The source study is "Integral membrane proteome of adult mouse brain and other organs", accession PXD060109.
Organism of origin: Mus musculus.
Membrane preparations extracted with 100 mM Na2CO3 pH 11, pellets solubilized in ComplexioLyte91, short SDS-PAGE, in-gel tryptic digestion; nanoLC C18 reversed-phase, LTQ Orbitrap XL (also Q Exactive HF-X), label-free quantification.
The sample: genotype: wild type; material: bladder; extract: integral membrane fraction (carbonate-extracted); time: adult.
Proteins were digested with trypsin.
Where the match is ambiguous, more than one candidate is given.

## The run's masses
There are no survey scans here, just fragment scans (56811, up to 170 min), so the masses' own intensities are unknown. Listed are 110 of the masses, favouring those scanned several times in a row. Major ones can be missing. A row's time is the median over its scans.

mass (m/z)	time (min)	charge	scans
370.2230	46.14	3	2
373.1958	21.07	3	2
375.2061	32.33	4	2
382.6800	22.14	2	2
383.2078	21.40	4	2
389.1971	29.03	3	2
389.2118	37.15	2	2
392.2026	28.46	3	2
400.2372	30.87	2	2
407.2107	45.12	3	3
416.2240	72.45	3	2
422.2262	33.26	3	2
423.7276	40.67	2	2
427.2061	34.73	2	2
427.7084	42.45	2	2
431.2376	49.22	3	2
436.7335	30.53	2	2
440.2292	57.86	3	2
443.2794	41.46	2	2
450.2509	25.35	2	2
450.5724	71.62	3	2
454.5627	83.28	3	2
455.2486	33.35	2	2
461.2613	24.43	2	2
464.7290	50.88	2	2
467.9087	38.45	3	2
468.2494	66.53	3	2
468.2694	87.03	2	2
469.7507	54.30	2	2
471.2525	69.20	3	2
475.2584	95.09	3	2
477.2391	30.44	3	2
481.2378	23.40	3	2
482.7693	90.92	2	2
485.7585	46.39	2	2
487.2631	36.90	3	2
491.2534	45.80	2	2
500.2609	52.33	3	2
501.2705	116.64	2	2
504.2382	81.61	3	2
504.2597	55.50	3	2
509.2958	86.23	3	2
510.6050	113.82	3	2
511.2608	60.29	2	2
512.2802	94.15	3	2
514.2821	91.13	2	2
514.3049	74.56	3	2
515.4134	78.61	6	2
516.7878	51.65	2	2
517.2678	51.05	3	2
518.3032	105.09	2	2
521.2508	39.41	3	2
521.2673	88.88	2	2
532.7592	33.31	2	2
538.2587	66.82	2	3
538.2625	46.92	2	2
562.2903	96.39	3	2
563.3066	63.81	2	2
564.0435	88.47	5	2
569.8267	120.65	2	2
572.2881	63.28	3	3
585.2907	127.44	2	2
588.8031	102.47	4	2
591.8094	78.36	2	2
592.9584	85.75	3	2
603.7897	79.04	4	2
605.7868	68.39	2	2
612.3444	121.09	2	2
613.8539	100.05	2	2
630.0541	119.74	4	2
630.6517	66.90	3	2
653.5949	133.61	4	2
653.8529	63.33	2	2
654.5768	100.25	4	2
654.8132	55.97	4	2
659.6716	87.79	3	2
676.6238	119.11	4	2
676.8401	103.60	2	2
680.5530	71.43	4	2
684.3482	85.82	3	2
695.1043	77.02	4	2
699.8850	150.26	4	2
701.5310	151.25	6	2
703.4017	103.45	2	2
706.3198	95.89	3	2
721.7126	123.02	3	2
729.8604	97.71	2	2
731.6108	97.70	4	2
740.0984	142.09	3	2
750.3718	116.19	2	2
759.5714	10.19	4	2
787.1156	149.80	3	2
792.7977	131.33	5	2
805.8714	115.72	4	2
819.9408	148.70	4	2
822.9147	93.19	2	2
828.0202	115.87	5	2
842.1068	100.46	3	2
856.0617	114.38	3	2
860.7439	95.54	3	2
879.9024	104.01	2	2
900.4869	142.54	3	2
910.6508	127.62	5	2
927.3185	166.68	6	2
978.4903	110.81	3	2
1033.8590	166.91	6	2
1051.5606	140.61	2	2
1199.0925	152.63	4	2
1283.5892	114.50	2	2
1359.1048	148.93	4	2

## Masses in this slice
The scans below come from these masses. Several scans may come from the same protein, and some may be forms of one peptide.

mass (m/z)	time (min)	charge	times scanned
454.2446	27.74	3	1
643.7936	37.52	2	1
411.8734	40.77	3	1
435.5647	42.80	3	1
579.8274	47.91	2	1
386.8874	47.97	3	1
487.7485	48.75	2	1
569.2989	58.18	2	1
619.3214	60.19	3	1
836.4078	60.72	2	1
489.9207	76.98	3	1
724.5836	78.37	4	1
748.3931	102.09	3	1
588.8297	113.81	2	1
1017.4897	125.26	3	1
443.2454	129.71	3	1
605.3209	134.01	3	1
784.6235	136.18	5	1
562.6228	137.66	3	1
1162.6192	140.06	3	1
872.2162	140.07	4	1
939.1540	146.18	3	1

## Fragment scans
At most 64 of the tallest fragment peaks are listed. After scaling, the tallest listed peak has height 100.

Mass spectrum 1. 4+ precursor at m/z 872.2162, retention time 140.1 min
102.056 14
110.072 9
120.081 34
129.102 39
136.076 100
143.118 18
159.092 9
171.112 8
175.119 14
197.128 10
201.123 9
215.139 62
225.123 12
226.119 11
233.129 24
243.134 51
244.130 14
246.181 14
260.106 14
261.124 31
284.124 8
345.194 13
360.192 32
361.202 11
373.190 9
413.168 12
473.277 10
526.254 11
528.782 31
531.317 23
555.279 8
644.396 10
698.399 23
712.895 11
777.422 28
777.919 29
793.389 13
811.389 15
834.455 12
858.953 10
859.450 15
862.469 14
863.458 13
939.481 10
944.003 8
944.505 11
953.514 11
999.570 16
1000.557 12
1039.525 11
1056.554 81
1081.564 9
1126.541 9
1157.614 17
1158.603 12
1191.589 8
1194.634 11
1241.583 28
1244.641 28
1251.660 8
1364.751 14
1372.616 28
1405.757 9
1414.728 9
Peaks accounted for:
136.076  immonium Y
1056.554  y(9)+
215.139  a(2)+
243.134  b(2)+
360.192  internal PYV
528.782  y(9)++
1244.641  y(11)+
531.317  y(5)+
1157.614  y(10)+
246.181  y(2)+
102.056  a(1)+
413.168  internal PE(cam)E
225.123  b(2)-H2O+
1039.525  y(9)-NH3+
361.202  y(3)+
526.254  internal PE(cam)EL
473.277  internal PYVI
644.396  y(6)+
1414.728  y(13)+
555.279  internal PTLNE
Interpretation: EIYPYVIQELRPTLNELGISTPE(cam)ELGLDKV
ID confidence: 20%
Not ruled out: EIYPYVIQELRPTLNELGISTPEE(cam)LGLDKV (20%)
The peaks do not settle the modification site.
Source protein: Cytochrome c oxidase subunit 5A, mitochondrial (Cox5a, P12787), if the peptide is right

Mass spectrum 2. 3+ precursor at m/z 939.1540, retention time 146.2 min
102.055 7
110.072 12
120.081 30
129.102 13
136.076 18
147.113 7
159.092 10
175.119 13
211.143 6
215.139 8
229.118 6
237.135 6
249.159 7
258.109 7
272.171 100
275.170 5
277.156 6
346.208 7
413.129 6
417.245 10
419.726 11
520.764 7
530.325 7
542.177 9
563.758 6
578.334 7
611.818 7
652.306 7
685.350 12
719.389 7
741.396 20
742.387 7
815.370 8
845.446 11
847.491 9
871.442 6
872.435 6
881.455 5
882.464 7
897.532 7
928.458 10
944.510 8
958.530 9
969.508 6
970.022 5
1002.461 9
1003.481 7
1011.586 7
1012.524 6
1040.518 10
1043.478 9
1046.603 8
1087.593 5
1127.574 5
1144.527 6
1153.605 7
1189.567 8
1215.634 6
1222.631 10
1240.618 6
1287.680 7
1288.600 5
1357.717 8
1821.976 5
Peaks accounted for:
120.081  immonium F
741.396  b(6)+
136.076  immonium Y
129.102  y(1)-H2O+
685.350  b(12)-H2O++
110.072  immonium H
419.726  b(7)++
845.446  y(7)+
1222.631  b(11)-H2O+
417.245  y(4)+
159.092  immonium W
1040.518  b(9)+
958.530  y(8)+
1357.717  y(12)+
1153.605  b(10)+
520.764  b(9)++
147.113  y(1)+
102.055  immonium E
530.325  y(5)+
611.818  b(11)-H2O++
578.334  b(5)+
346.208  y(3)+
1215.634  y(10)+
1240.618  b(11)+
1012.524  a(9)+
237.135  b(2)+
275.170  y(2)+
1087.593  y(9)+
Interpretation: HVLVEYPMALSFAAAQELWELAAQK
ID confidence: 99%
Source protein: Biliverdin reductase A (Blvra, Q9CY64)

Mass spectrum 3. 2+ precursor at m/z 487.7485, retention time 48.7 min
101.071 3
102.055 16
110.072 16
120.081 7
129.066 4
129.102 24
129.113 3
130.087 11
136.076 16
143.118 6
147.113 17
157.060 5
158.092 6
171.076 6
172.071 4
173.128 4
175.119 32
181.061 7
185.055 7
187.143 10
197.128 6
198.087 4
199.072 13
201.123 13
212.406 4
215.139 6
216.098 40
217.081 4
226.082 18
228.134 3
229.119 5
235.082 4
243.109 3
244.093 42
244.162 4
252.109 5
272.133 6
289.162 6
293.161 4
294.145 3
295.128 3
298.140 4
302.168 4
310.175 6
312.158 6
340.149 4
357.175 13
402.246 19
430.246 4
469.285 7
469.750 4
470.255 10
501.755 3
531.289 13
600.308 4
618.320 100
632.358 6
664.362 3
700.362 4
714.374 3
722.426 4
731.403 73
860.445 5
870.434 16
Peaks accounted for:
618.320  y(5)+
731.403  y(6)+
244.093  b(2)+
216.098  a(2)+
175.119  y(1)+
402.246  y(3)+
226.082  b(2)-H2O+
102.055  immonium E
201.123  internal IS
531.289  y(4)+
199.072  internal SE-H2O
357.175  b(3)+
289.162  y(2)+
158.092  y(1)-NH3+
272.133  y(2)-NH3+
860.445  y(7)+
600.308  y(5)-H2O+
173.128  internal IS-CO
340.149  b(3)-NH3+
217.081  internal SE
228.134  internal LN
129.113  immonium R
714.374  y(6)-NH3+
Interpretation: NEISELNR
ID confidence: 99%
Source protein: Keratin, type II cytoskeletal 4 (Krt4, P07744) (or a close relative), a common contaminant

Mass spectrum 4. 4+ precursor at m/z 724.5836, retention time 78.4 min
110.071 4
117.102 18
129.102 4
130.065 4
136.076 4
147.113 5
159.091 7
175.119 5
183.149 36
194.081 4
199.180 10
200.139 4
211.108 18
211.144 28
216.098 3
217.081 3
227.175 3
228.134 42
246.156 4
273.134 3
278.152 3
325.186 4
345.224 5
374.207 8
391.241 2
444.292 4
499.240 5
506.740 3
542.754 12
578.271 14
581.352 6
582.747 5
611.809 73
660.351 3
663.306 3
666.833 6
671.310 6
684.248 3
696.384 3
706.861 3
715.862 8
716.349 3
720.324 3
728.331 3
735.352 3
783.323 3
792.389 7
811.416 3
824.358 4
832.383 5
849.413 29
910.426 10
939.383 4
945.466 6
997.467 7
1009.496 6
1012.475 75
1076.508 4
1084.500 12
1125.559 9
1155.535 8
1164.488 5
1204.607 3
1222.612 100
Peaks accounted for:
578.271  y(11)++
1084.500  y(10)+
542.754  y(10)++
910.426  b(8)+
199.180  a(2)+
1155.535  y(11)+
159.091  immonium W
997.467  y(9)+
1009.496  b(9)+
671.310  y(12)++
581.352  y(5)+
345.224  y(3)+
175.119  y(1)+
499.240  y(9)++
444.292  y(4)+
246.156  y(2)+
110.071  immonium H
227.175  b(2)+
696.384  y(6)+
216.098  internal ASG
728.331  y(13)++
720.324  p-NH3++++
Interpretation: LLSTHNDEVTDNTNWASGEDDHVVAR
ID confidence: 99%
Source protein: Peroxisomal membrane protein PEX13 (Pex13, Q9D0K1)
Apparently also in the isolation window: VQPIYGGTNEIMK (2+, m/z 725.37): y(1)+ 147.113, b(2)+ 228.134, y(2)+ 278.152, b(3)+ 325.186, y(7)+ 792.389, y(8)+ 849.413, y(9)+ 1012.475, y(10)+ 1125.559, y(11)+ 1222.612

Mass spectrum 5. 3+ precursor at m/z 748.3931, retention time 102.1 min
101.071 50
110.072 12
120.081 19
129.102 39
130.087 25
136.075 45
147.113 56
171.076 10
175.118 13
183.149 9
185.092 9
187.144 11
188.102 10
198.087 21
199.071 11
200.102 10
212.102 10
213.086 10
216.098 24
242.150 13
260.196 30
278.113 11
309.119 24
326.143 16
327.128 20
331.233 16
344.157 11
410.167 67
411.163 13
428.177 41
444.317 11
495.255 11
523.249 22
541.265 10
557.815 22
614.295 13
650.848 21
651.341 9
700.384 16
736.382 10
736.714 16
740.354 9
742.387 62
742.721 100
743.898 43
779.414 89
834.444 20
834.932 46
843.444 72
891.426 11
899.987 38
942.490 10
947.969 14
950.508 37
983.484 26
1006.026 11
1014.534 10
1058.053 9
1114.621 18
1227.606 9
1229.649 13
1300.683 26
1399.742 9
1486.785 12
Peaks accounted for:
742.721  p-NH3+++
779.414  y(15)++
843.444  y(16)++
742.387  p-H2O+++
147.113  y(1)+
101.071  a(1)+
834.932  y(16)-NH3++
743.898  y(14)++
428.177  b(4)-NH3+
129.102  y(1)-H2O+
899.987  y(17)++
950.508  y(18)++
260.196  y(2)+
1300.683  y(12)+
983.484  b(19)-H2O++
130.087  y(1)-NH3+
216.098  b(2)+
557.815  y(10)++
198.087  b(2)-H2O+
650.848  y(12)++
327.128  b(3)-NH3+
834.444  y(16)-H2O++
1114.621  y(10)+
331.233  y(3)+
326.143  b(3)-H2O+
700.384  y(13)++
947.969  b(18)-H2O++
1229.649  y(11)+
242.150  internal LQ
1486.785  y(14)+
891.426  b(17)-H2O++
444.317  y(4)+
344.157  b(3)+
199.071  b(2)-NH3+
1006.026  y(19)-NH3++
541.265  b(5)-NH3+
200.102  internal QA
188.102  a(2)+
740.354  b(7)-NH3+
1058.053  y(20)++
1399.742  y(13)+
Interpretation: QSQTLQASVADAEQRGELALK
ID confidence: 99%
Source protein: Keratin, type II cytoskeletal 4 (Krt4, P07744) (or a close relative), a common contaminant

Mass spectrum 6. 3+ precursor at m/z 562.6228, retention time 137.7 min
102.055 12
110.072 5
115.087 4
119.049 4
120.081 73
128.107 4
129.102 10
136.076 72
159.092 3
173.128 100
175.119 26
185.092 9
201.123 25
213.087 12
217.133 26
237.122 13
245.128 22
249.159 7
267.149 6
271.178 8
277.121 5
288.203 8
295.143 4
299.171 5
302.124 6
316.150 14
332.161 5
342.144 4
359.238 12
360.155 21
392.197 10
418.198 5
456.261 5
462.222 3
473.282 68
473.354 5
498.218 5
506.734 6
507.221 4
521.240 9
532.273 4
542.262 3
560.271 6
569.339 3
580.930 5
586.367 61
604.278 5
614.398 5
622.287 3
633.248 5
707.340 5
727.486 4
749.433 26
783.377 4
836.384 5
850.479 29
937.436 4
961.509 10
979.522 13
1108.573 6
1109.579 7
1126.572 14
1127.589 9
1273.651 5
Peaks accounted for:
173.128  a(2)+
120.081  immonium F
136.076  immonium Y
473.282  y(4)+
586.367  y(5)+
850.479  y(7)+
749.433  y(6)+
175.119  y(1)+
217.133  internal PF-CO
201.123  b(2)+
245.128  internal PF
360.155  internal DPF
316.150  b(3)+
979.522  y(8)+
213.087  internal DP
359.238  y(3)+
102.055  immonium E
392.197  internal PFF
961.509  y(8)-H2O+
521.240  internal PFFE
185.092  internal DP-CO
288.203  y(2)+
271.178  y(2)-NH3+
1109.579  y(9)-H2O+ iso1
1108.573  y(9)-H2O+
267.149  internal FF-CO
560.271  b(5)+
836.384  b(7)+
299.171  internal INA
456.261  y(4)-NH3+
707.340  b(6)+
1273.651  y(10)+
277.121  internal FE
532.273  a(5)+
507.221  internal DPFF
937.436  b(8)+
295.143  internal FF
569.339  y(5)-NH3+
542.262  b(5)-H2O+
622.287  internal PFFET
Interpretation: SLDPFFETYINALR
ID confidence: 99%
Source protein: Keratin, type II cytoskeletal 4 (Krt4, P07744) (or a close relative), a common contaminant

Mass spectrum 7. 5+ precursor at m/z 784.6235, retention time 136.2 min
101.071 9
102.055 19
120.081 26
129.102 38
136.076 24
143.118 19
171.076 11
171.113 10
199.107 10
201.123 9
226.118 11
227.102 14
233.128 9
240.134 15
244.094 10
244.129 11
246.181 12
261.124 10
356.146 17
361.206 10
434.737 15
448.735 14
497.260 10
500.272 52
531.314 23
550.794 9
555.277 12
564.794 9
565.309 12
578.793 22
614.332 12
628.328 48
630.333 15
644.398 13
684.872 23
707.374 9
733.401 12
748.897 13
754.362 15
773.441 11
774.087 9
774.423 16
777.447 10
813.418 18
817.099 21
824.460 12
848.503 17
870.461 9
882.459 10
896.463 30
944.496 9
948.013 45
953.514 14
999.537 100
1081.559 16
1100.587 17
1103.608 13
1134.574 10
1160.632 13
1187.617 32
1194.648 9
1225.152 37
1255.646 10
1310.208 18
Peaks accounted for:
999.537  y(9)+
500.272  y(9)++
628.328  b(11)++
948.013  b(16)++
1225.152  b(21)++
1187.617  y(11)+
896.463  b(8)+
136.076  immonium Y
531.314  y(5)+
684.872  b(12)++
578.793  b(10)++
817.099  b(21)+++
143.118  internal LG-CO
102.055  immonium E
1310.208  b(23)++
813.418  b(14)++
356.146  internal PEE
1100.587  y(10)+
774.423  b(20)+++ iso1
448.735  b(8)++
227.102  internal PE
748.897  b(13)++
1103.608  b(19)++
1160.632  b(20)++
644.398  y(6)+
555.277  internal PTLNE
733.401  b(7)+
246.181  y(2)+
244.129  internal DK
226.118  b(3)+
773.441  y(7)+
1255.646  b(11)+
171.113  internal LG
244.094  internal NE
497.260  b(9)++
261.124  internal YP
361.206  y(3)+
199.107  internal PT
101.071  a(2)+
774.087  b(20)+++
201.123  internal IS
550.794  y(10)++
233.128  internal YP-CO
Interpretation: AGPHKEIYPYVIQELRPTLNELGISTPEELGLDKV
ID confidence: 99%
Source protein: Cytochrome c oxidase subunit 5A, mitochondrial (Cox5a, P12787)

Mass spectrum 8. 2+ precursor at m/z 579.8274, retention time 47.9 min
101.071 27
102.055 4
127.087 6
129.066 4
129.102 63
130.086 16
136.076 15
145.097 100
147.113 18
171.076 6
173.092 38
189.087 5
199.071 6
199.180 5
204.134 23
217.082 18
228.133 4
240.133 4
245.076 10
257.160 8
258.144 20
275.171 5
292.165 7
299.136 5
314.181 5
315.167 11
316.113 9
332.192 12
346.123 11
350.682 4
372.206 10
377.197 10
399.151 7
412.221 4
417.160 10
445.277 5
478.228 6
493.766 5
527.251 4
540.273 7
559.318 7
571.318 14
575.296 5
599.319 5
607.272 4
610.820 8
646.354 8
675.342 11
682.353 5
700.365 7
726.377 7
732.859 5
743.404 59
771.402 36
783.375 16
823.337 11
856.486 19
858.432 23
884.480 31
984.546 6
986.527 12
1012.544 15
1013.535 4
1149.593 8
Peaks accounted for:
129.102  y(1)-H2O+
771.402  b(7)+
884.480  b(8)+
101.071  immonium Q
258.144  y(2)-NH3+
856.486  a(8)+
147.113  y(1)+
130.086  y(1)-NH3+
1012.544  b(9)+
571.318  p-NH3++
377.197  b(7)-H2O++
257.160  y(2)-H2O+
700.365  b(6)+
984.546  y(9)-H2O+
682.353  b(6)-H2O+
275.171  y(2)+
599.319  b(5)+
102.055  immonium E
350.682  b(6)++
Interpretation: RAELETALQK
ID confidence: 99%
Source protein: Keratin, type II cytoskeletal 4 (Krt4, P07744) (or a close relative), a common contaminant
Apparently also in the isolation window: TATDEAYKDPSNLQGK (3+, m/z 579.95): b(2)+ 173.092, y(2)+ 204.134, y(3)+ 332.192, y(4)+ 445.277, y(5)+ 559.318, y(6)+ 646.354, y(7)+ 743.404, y(8)+ 858.432, y(9)+ 986.527, y(10)+ 1149.593

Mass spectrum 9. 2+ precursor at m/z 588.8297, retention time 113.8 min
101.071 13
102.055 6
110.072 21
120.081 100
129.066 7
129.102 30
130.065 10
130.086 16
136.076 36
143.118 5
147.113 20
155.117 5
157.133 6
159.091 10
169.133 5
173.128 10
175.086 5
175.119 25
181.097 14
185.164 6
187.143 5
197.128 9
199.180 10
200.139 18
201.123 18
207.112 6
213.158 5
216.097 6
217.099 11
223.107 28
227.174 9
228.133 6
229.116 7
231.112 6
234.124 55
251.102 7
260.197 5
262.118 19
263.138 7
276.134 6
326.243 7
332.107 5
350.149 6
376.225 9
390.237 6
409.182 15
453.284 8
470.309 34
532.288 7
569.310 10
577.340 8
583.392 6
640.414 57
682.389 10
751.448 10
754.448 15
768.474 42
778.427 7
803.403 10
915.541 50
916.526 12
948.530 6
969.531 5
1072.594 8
Peaks accounted for:
120.081  immonium F
640.414  y(6)+
234.124  a(2)+
915.541  y(8)+
768.474  y(7)+
470.309  y(4)+
175.119  y(1)+
262.118  b(2)+
101.071  immonium Q
751.448  y(7)-NH3+
376.225  y(7)-NH3++
197.128  internal PV
453.284  y(4)-NH3+
276.134  internal FQ
583.392  y(5)+
169.133  internal PV-CO
Interpretation: NFFQGLPVVR
ID confidence: 99%
Source protein: Magnesium transporter NIPA4 (Nipal4, Q8BZF2)

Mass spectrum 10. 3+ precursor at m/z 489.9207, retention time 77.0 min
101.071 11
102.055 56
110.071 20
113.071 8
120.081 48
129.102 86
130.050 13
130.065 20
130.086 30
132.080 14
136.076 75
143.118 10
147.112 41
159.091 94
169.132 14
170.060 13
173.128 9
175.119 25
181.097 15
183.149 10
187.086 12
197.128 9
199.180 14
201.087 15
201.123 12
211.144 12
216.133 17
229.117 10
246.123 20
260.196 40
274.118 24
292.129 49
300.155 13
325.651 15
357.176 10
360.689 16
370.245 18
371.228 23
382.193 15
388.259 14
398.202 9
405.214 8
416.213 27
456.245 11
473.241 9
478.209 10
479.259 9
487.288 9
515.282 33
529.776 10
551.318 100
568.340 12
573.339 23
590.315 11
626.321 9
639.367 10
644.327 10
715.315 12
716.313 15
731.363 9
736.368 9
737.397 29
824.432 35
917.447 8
Peaks accounted for:
551.318  y(4)+
159.091  immonium W
129.102  y(1)-H2O+
136.076  immonium Y
102.055  immonium E
292.129  internal YQ
147.112  y(1)+
260.196  y(2)+
824.432  y(6)+
515.282  b(5)+
130.086  y(1)-NH3+
737.397  y(5)+
416.213  b(4)+
274.118  internal SW
371.228  y(3)-NH3+
246.123  internal SW-CO
370.245  y(3)-H2O+
216.133  b(2)+
360.689  y(5)-NH3++
201.087  internal AE
388.259  y(3)+
300.155  internal AEV
201.123  internal EV-CO
101.071  immonium Q
357.176  b(7)-H2O++
229.117  internal EV
644.327  b(6)+
478.209  internal WYQ
731.363  b(7)+
626.321  b(6)-H2O+
398.202  b(4)-H2O+
487.288  a(5)+
917.447  b(8)+
405.214  internal YQI
Interpretation: SKAEVESWYQIK
ID confidence: 99%
Source protein: Keratin, type II cytoskeletal 4 (Krt4, P07744) (or a close relative), a common contaminant

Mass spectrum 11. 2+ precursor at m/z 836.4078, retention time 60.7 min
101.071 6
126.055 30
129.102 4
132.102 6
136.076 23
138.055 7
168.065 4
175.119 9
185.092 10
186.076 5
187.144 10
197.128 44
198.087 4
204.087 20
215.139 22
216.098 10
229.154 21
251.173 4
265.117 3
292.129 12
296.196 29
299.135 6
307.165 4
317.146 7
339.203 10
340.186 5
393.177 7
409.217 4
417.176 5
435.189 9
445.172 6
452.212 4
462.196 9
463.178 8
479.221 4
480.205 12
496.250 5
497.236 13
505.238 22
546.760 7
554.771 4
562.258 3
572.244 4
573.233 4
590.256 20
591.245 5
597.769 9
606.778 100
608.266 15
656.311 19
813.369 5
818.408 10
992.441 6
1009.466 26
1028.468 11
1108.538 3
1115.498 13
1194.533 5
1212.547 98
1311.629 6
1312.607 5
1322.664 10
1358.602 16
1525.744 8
Peaks accounted for: nothing assigned
Interpretation: unidentified

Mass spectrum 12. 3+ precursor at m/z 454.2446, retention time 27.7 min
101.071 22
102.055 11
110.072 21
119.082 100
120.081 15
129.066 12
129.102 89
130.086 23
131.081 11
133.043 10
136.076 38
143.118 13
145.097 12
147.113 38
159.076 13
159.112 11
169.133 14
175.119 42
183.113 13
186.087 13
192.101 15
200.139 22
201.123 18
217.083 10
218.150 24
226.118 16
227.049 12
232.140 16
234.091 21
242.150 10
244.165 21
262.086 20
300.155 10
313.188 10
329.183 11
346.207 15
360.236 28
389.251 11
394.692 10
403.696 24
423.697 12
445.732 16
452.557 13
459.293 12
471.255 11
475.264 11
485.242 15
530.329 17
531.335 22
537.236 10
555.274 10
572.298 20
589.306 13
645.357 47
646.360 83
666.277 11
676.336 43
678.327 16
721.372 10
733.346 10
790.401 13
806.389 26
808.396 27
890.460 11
Peaks accounted for:
676.336  y(6)+
175.119  y(1)+
360.236  y(3)+
572.298  b(5)+
226.118  b(2)-NH3+
232.140  y(2)+
445.732  y(8)++
589.306  y(5)+
471.255  b(4)+
475.264  y(4)+
890.460  y(8)+
555.274  b(5)-NH3+
Interpretation: KNLDTLSNDKGR
ID confidence: 99%
Source protein: Keratin, type II cytoskeletal 4 (Krt4, P07744) (or a close relative), a common contaminant

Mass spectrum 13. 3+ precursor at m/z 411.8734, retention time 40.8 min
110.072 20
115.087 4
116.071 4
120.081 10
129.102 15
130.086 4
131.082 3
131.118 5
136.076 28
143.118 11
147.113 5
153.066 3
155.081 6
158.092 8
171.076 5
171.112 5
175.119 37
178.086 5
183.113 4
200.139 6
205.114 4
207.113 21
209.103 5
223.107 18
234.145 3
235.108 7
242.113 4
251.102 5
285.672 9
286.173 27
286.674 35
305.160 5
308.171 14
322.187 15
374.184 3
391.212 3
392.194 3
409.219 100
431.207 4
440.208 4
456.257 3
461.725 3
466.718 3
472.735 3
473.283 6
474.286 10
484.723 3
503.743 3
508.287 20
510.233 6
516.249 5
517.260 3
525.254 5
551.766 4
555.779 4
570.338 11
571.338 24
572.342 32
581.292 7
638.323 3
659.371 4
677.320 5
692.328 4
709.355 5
Peaks accounted for: nothing assigned
Interpretation: unidentified

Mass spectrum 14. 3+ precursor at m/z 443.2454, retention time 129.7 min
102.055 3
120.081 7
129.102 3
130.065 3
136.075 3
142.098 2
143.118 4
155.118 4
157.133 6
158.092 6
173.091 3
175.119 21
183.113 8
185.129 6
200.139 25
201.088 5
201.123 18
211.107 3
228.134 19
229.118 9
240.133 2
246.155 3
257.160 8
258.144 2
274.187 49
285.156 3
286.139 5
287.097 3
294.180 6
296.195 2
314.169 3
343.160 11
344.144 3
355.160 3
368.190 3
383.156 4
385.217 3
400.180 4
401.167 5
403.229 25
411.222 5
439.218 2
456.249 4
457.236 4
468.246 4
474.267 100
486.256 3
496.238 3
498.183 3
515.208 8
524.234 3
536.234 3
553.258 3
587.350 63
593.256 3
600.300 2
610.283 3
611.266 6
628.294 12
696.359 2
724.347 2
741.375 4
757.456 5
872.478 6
Peaks accounted for:
474.267  y(4)+
587.350  y(5)+
274.187  y(2)+
403.229  y(3)+
200.139  a(2)+
175.119  y(1)+
228.134  b(2)+
201.123  internal LD-CO
628.294  b(6)+
343.160  b(3)+
229.118  internal LD
257.160  y(2)-NH3+
185.129  internal IA
872.478  y(8)+
294.180  y(5)++
611.266  b(6)-NH3+
158.092  y(1)-NH3+
157.133  internal IA-CO
286.139  internal LDG
757.456  y(7)+
401.167  internal DLDG
201.088  internal AE
741.375  b(7)+
456.249  b(4)+
457.236  y(4)-NH3+
344.144  internal DLD
610.283  b(6)-H2O+
211.107  b(2)-NH3+
314.169  internal IAE
173.091  internal AE-CO
102.055  immonium E
385.217  y(3)-H2O+
553.258  b(5)-H2O+
439.218  b(4)-NH3+
724.347  b(7)-NH3+
600.300  a(6)+
Interpretation: NLDLDGIIAEVR
ID confidence: 99%
Source protein: Keratin, type II cytoskeletal 4 (Krt4, P07744) (or a close relative), a common contaminant

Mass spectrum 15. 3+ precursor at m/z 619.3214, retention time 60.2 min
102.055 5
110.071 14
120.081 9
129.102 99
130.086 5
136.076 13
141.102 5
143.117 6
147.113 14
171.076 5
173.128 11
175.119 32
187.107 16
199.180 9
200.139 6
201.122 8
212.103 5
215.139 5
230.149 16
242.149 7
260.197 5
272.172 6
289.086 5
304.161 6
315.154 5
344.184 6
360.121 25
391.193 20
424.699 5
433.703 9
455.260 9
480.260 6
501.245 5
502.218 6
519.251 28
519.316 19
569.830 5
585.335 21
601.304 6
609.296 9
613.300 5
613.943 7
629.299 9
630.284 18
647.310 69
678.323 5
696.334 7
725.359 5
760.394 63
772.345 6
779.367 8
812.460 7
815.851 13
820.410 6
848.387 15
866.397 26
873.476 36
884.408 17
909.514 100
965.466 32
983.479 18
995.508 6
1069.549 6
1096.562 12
Peaks accounted for:
647.310  y(5)+
760.394  y(6)+
873.476  y(7)+
175.119  y(1)+
965.466  b(9)-H2O+
519.251  y(4)+
866.397  b(8)-H2O+
391.193  y(3)+
983.479  b(9)+
630.284  y(5)-NH3+
884.408  b(8)+
187.107  internal SV
110.071  immonium H
1096.562  b(10)+
433.703  b(8)-H2O++
629.299  y(5)-H2O+
609.296  b(5)+
779.367  b(7)-H2O+
242.149  internal LQ
696.334  b(6)+
304.161  y(2)+
480.260  b(4)+
215.139  b(2)+
102.055  immonium E
678.323  b(6)-H2O+
315.154  y(5)-H2O++
501.245  y(4)-H2O+
Interpretation: ITHQESTSVLLQQSER
ID confidence: 99%
Source protein: Desmoglein-2 (Dsg2, O55111)

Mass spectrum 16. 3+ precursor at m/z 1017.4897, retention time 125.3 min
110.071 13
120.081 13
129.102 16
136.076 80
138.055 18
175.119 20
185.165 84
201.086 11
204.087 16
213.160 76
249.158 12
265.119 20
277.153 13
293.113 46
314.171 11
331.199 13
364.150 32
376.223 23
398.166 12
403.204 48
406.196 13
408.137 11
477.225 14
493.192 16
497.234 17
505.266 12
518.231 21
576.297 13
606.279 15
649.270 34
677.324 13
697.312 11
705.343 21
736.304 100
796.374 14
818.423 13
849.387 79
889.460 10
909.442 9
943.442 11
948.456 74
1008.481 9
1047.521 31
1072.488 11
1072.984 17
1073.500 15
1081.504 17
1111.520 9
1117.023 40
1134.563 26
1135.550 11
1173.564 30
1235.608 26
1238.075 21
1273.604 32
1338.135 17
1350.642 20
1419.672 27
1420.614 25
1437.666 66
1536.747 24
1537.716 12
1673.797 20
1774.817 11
Peaks accounted for:
736.304  y(6)+
185.165  a(2)+
136.076  immonium Y
849.387  y(7)+
213.160  b(2)+
948.456  y(8)+
1437.666  y(13)+
403.204  y(3)+
293.113  internal YE
1117.023  y(20)++
649.270  y(5)+
364.150  internal YEA
1273.604  y(23)++
1047.521  y(9)+
1173.564  y(21)++
1419.672  y(25)++
1134.563  y(10)+
1235.608  y(11)+
1420.614  y(13)-NH3+
1536.747  y(14)+
376.223  b(3)+
518.231  y(4)+
1238.075  y(22)++
705.343  b(6)+
265.119  internal YE-CO
1350.642  y(12)+
175.119  y(1)+
1673.797  y(15)+
1338.135  y(24)++
1072.984  y(19)-NH3++
1081.504  y(19)++
493.192  internal YEAE
576.297  b(5)+
818.423  b(7)+
110.071  immonium H
277.153  internal LY
406.196  internal LYE
249.158  internal LY-CO
505.266  b(4)+
1072.488  y(19)-H2O++
201.086  internal EA
314.171  internal AEL
1774.817  y(16)+
943.442  y(17)-NH3++
889.460  b(8)+
1008.481  y(18)-H2O++
Interpretation: VLYEAELAQMQTHVSDTSVVLSMDNNR
ID confidence: 99%
Source protein: Keratin, type II cytoskeletal 4 (Krt4, P07744) (or a close relative), a common contaminant

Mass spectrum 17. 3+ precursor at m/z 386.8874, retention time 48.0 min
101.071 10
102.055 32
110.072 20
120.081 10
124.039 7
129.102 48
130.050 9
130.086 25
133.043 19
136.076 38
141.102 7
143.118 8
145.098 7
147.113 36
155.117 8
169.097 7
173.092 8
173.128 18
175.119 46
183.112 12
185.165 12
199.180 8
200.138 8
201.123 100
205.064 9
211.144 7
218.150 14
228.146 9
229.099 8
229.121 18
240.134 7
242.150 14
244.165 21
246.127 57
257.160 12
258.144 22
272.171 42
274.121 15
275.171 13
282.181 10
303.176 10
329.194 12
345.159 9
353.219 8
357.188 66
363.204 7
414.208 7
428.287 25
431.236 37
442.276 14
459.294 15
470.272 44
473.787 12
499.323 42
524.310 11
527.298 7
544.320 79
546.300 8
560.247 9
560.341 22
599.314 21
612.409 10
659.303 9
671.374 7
Same neutral mass as scan 8, at another charge and at about the same time. Recurring here: scan 8's b(5)+, y(1)+ and y(2)+.
Peaks accounted for:
357.188  b(3)+
129.102  y(1)-H2O+
470.272  b(4)+
147.113  y(1)+
102.055  immonium E
130.086  y(1)-NH3+
258.144  y(2)-NH3+
560.341  y(5)+
599.314  b(5)+
459.294  y(4)+
442.276  a(4)+
275.171  y(2)+
257.160  y(2)-H2O+
329.194  a(3)+
101.071  immonium Q
228.146  b(2)+
671.374  y(6)-H2O+
Interpretation: RAELETALQK
ID confidence: 99%
Source protein: Keratin, type II cytoskeletal 4 (Krt4, P07744) (or a close relative), a common contaminant

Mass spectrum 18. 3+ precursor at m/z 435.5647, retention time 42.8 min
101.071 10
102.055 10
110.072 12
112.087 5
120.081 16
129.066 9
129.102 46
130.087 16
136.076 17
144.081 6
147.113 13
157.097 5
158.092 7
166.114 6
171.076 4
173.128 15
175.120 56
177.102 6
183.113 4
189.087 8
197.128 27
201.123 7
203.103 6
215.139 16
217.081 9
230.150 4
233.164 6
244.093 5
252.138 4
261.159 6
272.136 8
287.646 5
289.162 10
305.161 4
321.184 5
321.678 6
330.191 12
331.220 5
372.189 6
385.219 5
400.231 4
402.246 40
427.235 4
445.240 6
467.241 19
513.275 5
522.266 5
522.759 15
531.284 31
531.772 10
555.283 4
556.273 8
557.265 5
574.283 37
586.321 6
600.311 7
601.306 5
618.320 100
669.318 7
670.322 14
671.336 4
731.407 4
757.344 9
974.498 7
Against scan 3, the neutral mass is about 330.19 Da heavier. The peaks in common include scan 3's y(1)+, y(2)+, y(3)+, y(4)+, y(5)+ and y(6)+. Moved by the same mass: scan 3's b(2)+ to 574.283 (b(5)+ here).
Peaks accounted for:
618.320  y(5)+
175.120  y(1)+
402.246  y(3)+
574.283  b(5)+
531.284  y(4)+
173.128  internal IS-CO
102.055  immonium E
289.162  y(2)+
217.081  internal SE
189.087  internal SE-CO
556.273  b(5)-H2O+
272.136  y(2)-NH3+
201.123  internal IS
158.092  y(1)-NH3+
600.311  y(5)-H2O+
974.498  y(8)+
203.103  b(2)+
445.240  b(4)+
372.189  internal KNE
112.087  immonium R-NH3
287.646  b(5)++
244.093  internal NE
513.275  y(4)-H2O+
385.219  y(3)-NH3+
157.097  b(3)-H2O++
427.235  b(4)-H2O+
731.407  y(6)+
230.150  internal TK
183.113  internal IS-H2O
Interpretation: TTKNEISELNR
ID confidence: 99%
Source protein: Keratin, type II cytoskeletal 4 (Krt4, P07744) (or a close relative), a common contaminant

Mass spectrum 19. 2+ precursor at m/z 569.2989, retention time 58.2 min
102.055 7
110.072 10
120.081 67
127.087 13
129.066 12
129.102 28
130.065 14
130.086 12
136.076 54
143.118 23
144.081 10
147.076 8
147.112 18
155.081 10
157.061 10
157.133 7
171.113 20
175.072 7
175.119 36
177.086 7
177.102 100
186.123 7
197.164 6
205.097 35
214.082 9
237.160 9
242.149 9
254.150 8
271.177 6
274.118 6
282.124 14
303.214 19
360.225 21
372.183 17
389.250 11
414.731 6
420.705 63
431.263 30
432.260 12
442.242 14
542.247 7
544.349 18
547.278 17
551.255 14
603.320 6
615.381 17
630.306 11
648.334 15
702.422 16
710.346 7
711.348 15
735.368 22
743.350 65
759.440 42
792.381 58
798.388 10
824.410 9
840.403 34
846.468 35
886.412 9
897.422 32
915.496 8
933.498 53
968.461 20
Peaks accounted for:
177.102  a(2)+
120.081  immonium F
933.498  y(11)+
759.440  y(9)+
205.097  b(2)+
846.468  y(10)+
431.263  y(5)+
129.102  y(1)-H2O+
360.225  y(4)+
544.349  y(6)+
147.112  y(1)+
615.381  y(7)+
702.422  y(8)+
130.086  y(1)-NH3+
242.149  internal IAG
915.496  y(11)-H2O+
414.731  y(10)-H2O++
274.118  b(3)-H2O+
Interpretation: GFSSGSAIAGGVK
ID confidence: 99%
Source protein: Keratin, type II cytoskeletal 4 (Krt4, P07744) (or a close relative), a common contaminant

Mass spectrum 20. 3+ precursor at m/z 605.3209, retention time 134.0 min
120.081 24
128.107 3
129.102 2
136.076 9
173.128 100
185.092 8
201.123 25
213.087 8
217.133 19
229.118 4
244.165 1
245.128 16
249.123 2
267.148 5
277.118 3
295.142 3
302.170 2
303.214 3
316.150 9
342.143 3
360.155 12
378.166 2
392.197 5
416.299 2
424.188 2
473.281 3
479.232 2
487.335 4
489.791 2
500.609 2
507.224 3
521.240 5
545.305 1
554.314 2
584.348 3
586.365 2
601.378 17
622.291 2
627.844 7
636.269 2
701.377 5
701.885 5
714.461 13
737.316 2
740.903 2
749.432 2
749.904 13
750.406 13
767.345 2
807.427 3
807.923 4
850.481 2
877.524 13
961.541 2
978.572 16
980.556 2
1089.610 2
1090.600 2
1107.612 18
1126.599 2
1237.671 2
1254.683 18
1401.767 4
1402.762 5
Compared with scan 6, this peptide measures about 128.09 Da heavier. The peaks in common include scan 6's b(2)+ and b(3)+. Moved by the same mass: scan 6's y(1)+ to 303.214 (y(2)+ here), y(2)+ to 416.299 (y(3)+ here), y(3)+ to 487.335 (y(4)+ here), y(4)+ to 601.378 (y(5)+ here), y(5)+ to 714.461 (y(6)+ here).
Peaks accounted for:
173.128  a(2)+
201.123  b(2)+
120.081  immonium F
217.133  internal PF-CO
1254.683  y(10)+
1107.612  y(9)+
601.378  y(5)+
978.572  y(8)+
245.128  internal PF
750.406  y(12)++ iso1
877.524  y(7)+
714.461  y(6)+
749.904  y(12)++
360.155  internal DPF
136.076  immonium Y
316.150  b(3)+
213.087  internal DP
185.092  internal DP-CO
627.844  y(10)++
392.197  internal PFF
521.240  internal PFFE
701.885  y(11)++ iso1
267.148  internal FF-CO
701.377  y(11)++
487.335  y(4)+
229.118  internal LD
507.224  internal DPFF
584.348  y(5)-NH3+
303.214  y(2)+
277.118  internal FE
295.142  internal FF
554.314  y(9)++
129.102  y(1)-H2O+
1089.610  y(9)-H2O+
416.299  y(3)+
489.791  y(8)++
249.123  internal FE-CO
378.166  internal FET
961.541  y(8)-NH3+
740.903  y(12)-H2O++
622.291  internal PFFET
424.188  internal FFE
545.305  y(9)-H2O++
Interpretation: SLDPFFETYINALRK
ID confidence: 99%
Source protein: Keratin, type II cytoskeletal 4 (Krt4, P07744) (or a close relative), a common contaminant

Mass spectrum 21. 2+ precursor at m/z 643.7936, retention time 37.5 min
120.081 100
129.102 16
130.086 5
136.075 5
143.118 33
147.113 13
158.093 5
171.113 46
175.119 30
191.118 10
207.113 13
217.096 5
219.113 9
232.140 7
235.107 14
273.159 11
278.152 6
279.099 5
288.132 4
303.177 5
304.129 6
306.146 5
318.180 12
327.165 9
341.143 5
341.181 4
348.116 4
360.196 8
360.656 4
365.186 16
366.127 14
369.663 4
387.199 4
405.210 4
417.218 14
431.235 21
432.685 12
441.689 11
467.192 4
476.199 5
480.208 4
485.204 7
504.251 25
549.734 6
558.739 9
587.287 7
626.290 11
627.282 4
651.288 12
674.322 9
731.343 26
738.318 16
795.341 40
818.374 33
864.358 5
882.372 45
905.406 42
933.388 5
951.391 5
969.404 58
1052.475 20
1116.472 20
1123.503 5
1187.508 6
Peaks accounted for:
120.081  immonium F
969.404  y(11)+
171.113  b(2)+
882.372  y(10)+
905.406  y(11)-CH4SO+
795.341  y(9)+
143.118  a(2)+
818.374  y(10)-CH4SO+
175.119  y(1)+
731.343  y(9)-CH4SO+
504.251  y(6)+
1116.472  y(12)+
1052.475  y(12)-CH4SO+
738.318  y(8)+
417.218  y(5)+
235.107  internal FS
207.113  internal FS-CO
318.180  b(3)+
651.288  y(7)+
432.685  y(10)-H2O++
441.689  y(10)++
191.118  internal AF-CO
674.322  y(8)-CH4SO+
219.113  internal AF
558.739  y(12)++
360.196  y(4)+
232.140  y(2)+
485.204  y(11)++
587.287  y(7)-CH4SO+
549.734  y(12)-H2O++
1187.508  y(13)+
306.146  internal AFS
951.391  y(11)-H2O+
864.358  y(10)-H2O+
303.177  y(3)+
1123.503  y(13)-CH4SO+
476.199  y(11)-H2O++
158.093  y(1)-NH3+
217.096  internal FS-H2O
360.656  y(8)-H2O++
369.663  y(8)++
405.210  b(4)+
387.199  b(4)-H2O+
288.132  internal AFS-H2O
Interpretation: VAFSSGSM(ox)SGGAGR
ID confidence: 99%
Source protein: Keratin, type II cytoskeletal 4 (Krt4, P07744) (or a close relative), a common contaminant

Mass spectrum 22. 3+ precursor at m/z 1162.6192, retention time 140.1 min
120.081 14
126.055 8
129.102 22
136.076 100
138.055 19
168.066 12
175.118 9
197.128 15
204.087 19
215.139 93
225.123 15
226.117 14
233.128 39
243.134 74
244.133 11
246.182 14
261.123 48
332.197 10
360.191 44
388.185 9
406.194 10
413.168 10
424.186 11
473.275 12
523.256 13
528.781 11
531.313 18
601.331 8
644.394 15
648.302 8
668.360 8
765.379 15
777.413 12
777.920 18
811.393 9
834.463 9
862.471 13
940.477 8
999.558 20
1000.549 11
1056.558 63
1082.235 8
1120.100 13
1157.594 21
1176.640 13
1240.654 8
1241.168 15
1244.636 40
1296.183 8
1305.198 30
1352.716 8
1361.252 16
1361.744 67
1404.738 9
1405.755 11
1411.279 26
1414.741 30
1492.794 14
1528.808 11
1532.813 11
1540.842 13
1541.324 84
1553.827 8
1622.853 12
Peaks accounted for:
136.076  immonium Y
215.139  a(2)+
243.134  b(2)+
1056.558  y(9)+
261.123  internal YP
360.191  internal PYV
1244.636  y(11)+
233.128  internal YP-CO
1414.741  y(13)+
1157.594  y(10)+
531.313  y(5)+
1361.252  y(24)++
225.123  b(2)-H2O+
765.379  b(6)+
644.394  y(6)+
246.182  y(2)+
523.256  internal YPYV
1540.842  y(27)++
473.275  internal PYVI
424.186  internal YPY
528.781  y(9)++
406.194  b(3)+
413.168  internal PEE(cam)
1404.738  b(11)+
388.185  b(3)-H2O+
601.331  internal PYVIQ
668.360  internal PTLNEL
1352.716  y(24)-NH3++
648.302  b(5)-H2O+
1296.183  y(23)-NH3++
1240.654  y(22)++
Interpretation: EIYPYVIQELRPTLNELGISTPEE(cam)LGLDKV
ID confidence: 20%
Not ruled out: EIYPYVIQELRPTLNELGISTPE(cam)ELGLDKV (20%)
The peaks do not settle the modification site.
Source protein: Cytochrome c oxidase subunit 5A, mitochondrial (Cox5a, P12787), if the peptide is right

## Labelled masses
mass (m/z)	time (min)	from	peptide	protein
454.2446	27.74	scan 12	KNLDTLSNDKGR	Krt4 (or a close relative), a contaminant
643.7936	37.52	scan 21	VAFSSGSM(ox)SGGAGR	Krt4 (or a close relative), a contaminant
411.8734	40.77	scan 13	unknown	-
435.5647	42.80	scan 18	TTKNEISELNR	Krt4 (or a close relative), a contaminant
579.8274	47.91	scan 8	RAELETALQK	Krt4 (or a close relative), a contaminant
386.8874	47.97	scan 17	RAELETALQK	Krt4 (or a close relative), a contaminant
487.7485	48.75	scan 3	NEISELNR	Krt4 (or a close relative), a contaminant
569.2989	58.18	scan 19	GFSSGSAIAGGVK	Krt4 (or a close relative), a contaminant
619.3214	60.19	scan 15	ITHQESTSVLLQQSER	Dsg2
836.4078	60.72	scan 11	unknown	-
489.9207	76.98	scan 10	SKAEVESWYQIK	Krt4 (or a close relative), a contaminant
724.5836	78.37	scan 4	LLSTHNDEVTDNTNWASGEDDHVVAR	Pex13
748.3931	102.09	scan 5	QSQTLQASVADAEQRGELALK	Krt4 (or a close relative), a contaminant
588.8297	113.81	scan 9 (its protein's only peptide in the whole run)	NFFQGLPVVR	Nipal4 (rests on one peptide)
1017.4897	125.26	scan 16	VLYEAELAQMQTHVSDTSVVLSMDNNR	Krt4 (or a close relative), a contaminant
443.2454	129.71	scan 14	NLDLDGIIAEVR	Krt4 (or a close relative), a contaminant
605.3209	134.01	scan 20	SLDPFFETYINALRK	Krt4 (or a close relative), a contaminant
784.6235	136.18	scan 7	AGPHKEIYPYVIQELRPTLNELGISTPEELGLDKV	Cox5a
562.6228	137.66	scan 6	SLDPFFETYINALR	Krt4 (or a close relative), a contaminant
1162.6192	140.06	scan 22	EIYPYVIQELRPTLNELGISTPEE(cam)LGLDKV (only a guess)	Cox5a, if the peptide is right
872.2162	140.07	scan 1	EIYPYVIQELRPTLNELGISTPE(cam)ELGLDKV (only a guess)	Cox5a, if the peptide is right
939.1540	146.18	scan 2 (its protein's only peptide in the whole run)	HVLVEYPMALSFAAAQELWELAAQK	Blvra (rests on one peptide)

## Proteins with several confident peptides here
- Scans 3, 5, 6, 8, 10, 12, 14, 16, 17, 18, 19, 20 and 21: 12 peptides of Keratin, type II cytoskeletal 4 (Krt4, P07744), a common contaminant. These scans cover residues 14-26, 28-41, 192-217, 283-321, 331-342, 359-369, 384-404 and 410-419 of its 525 residues.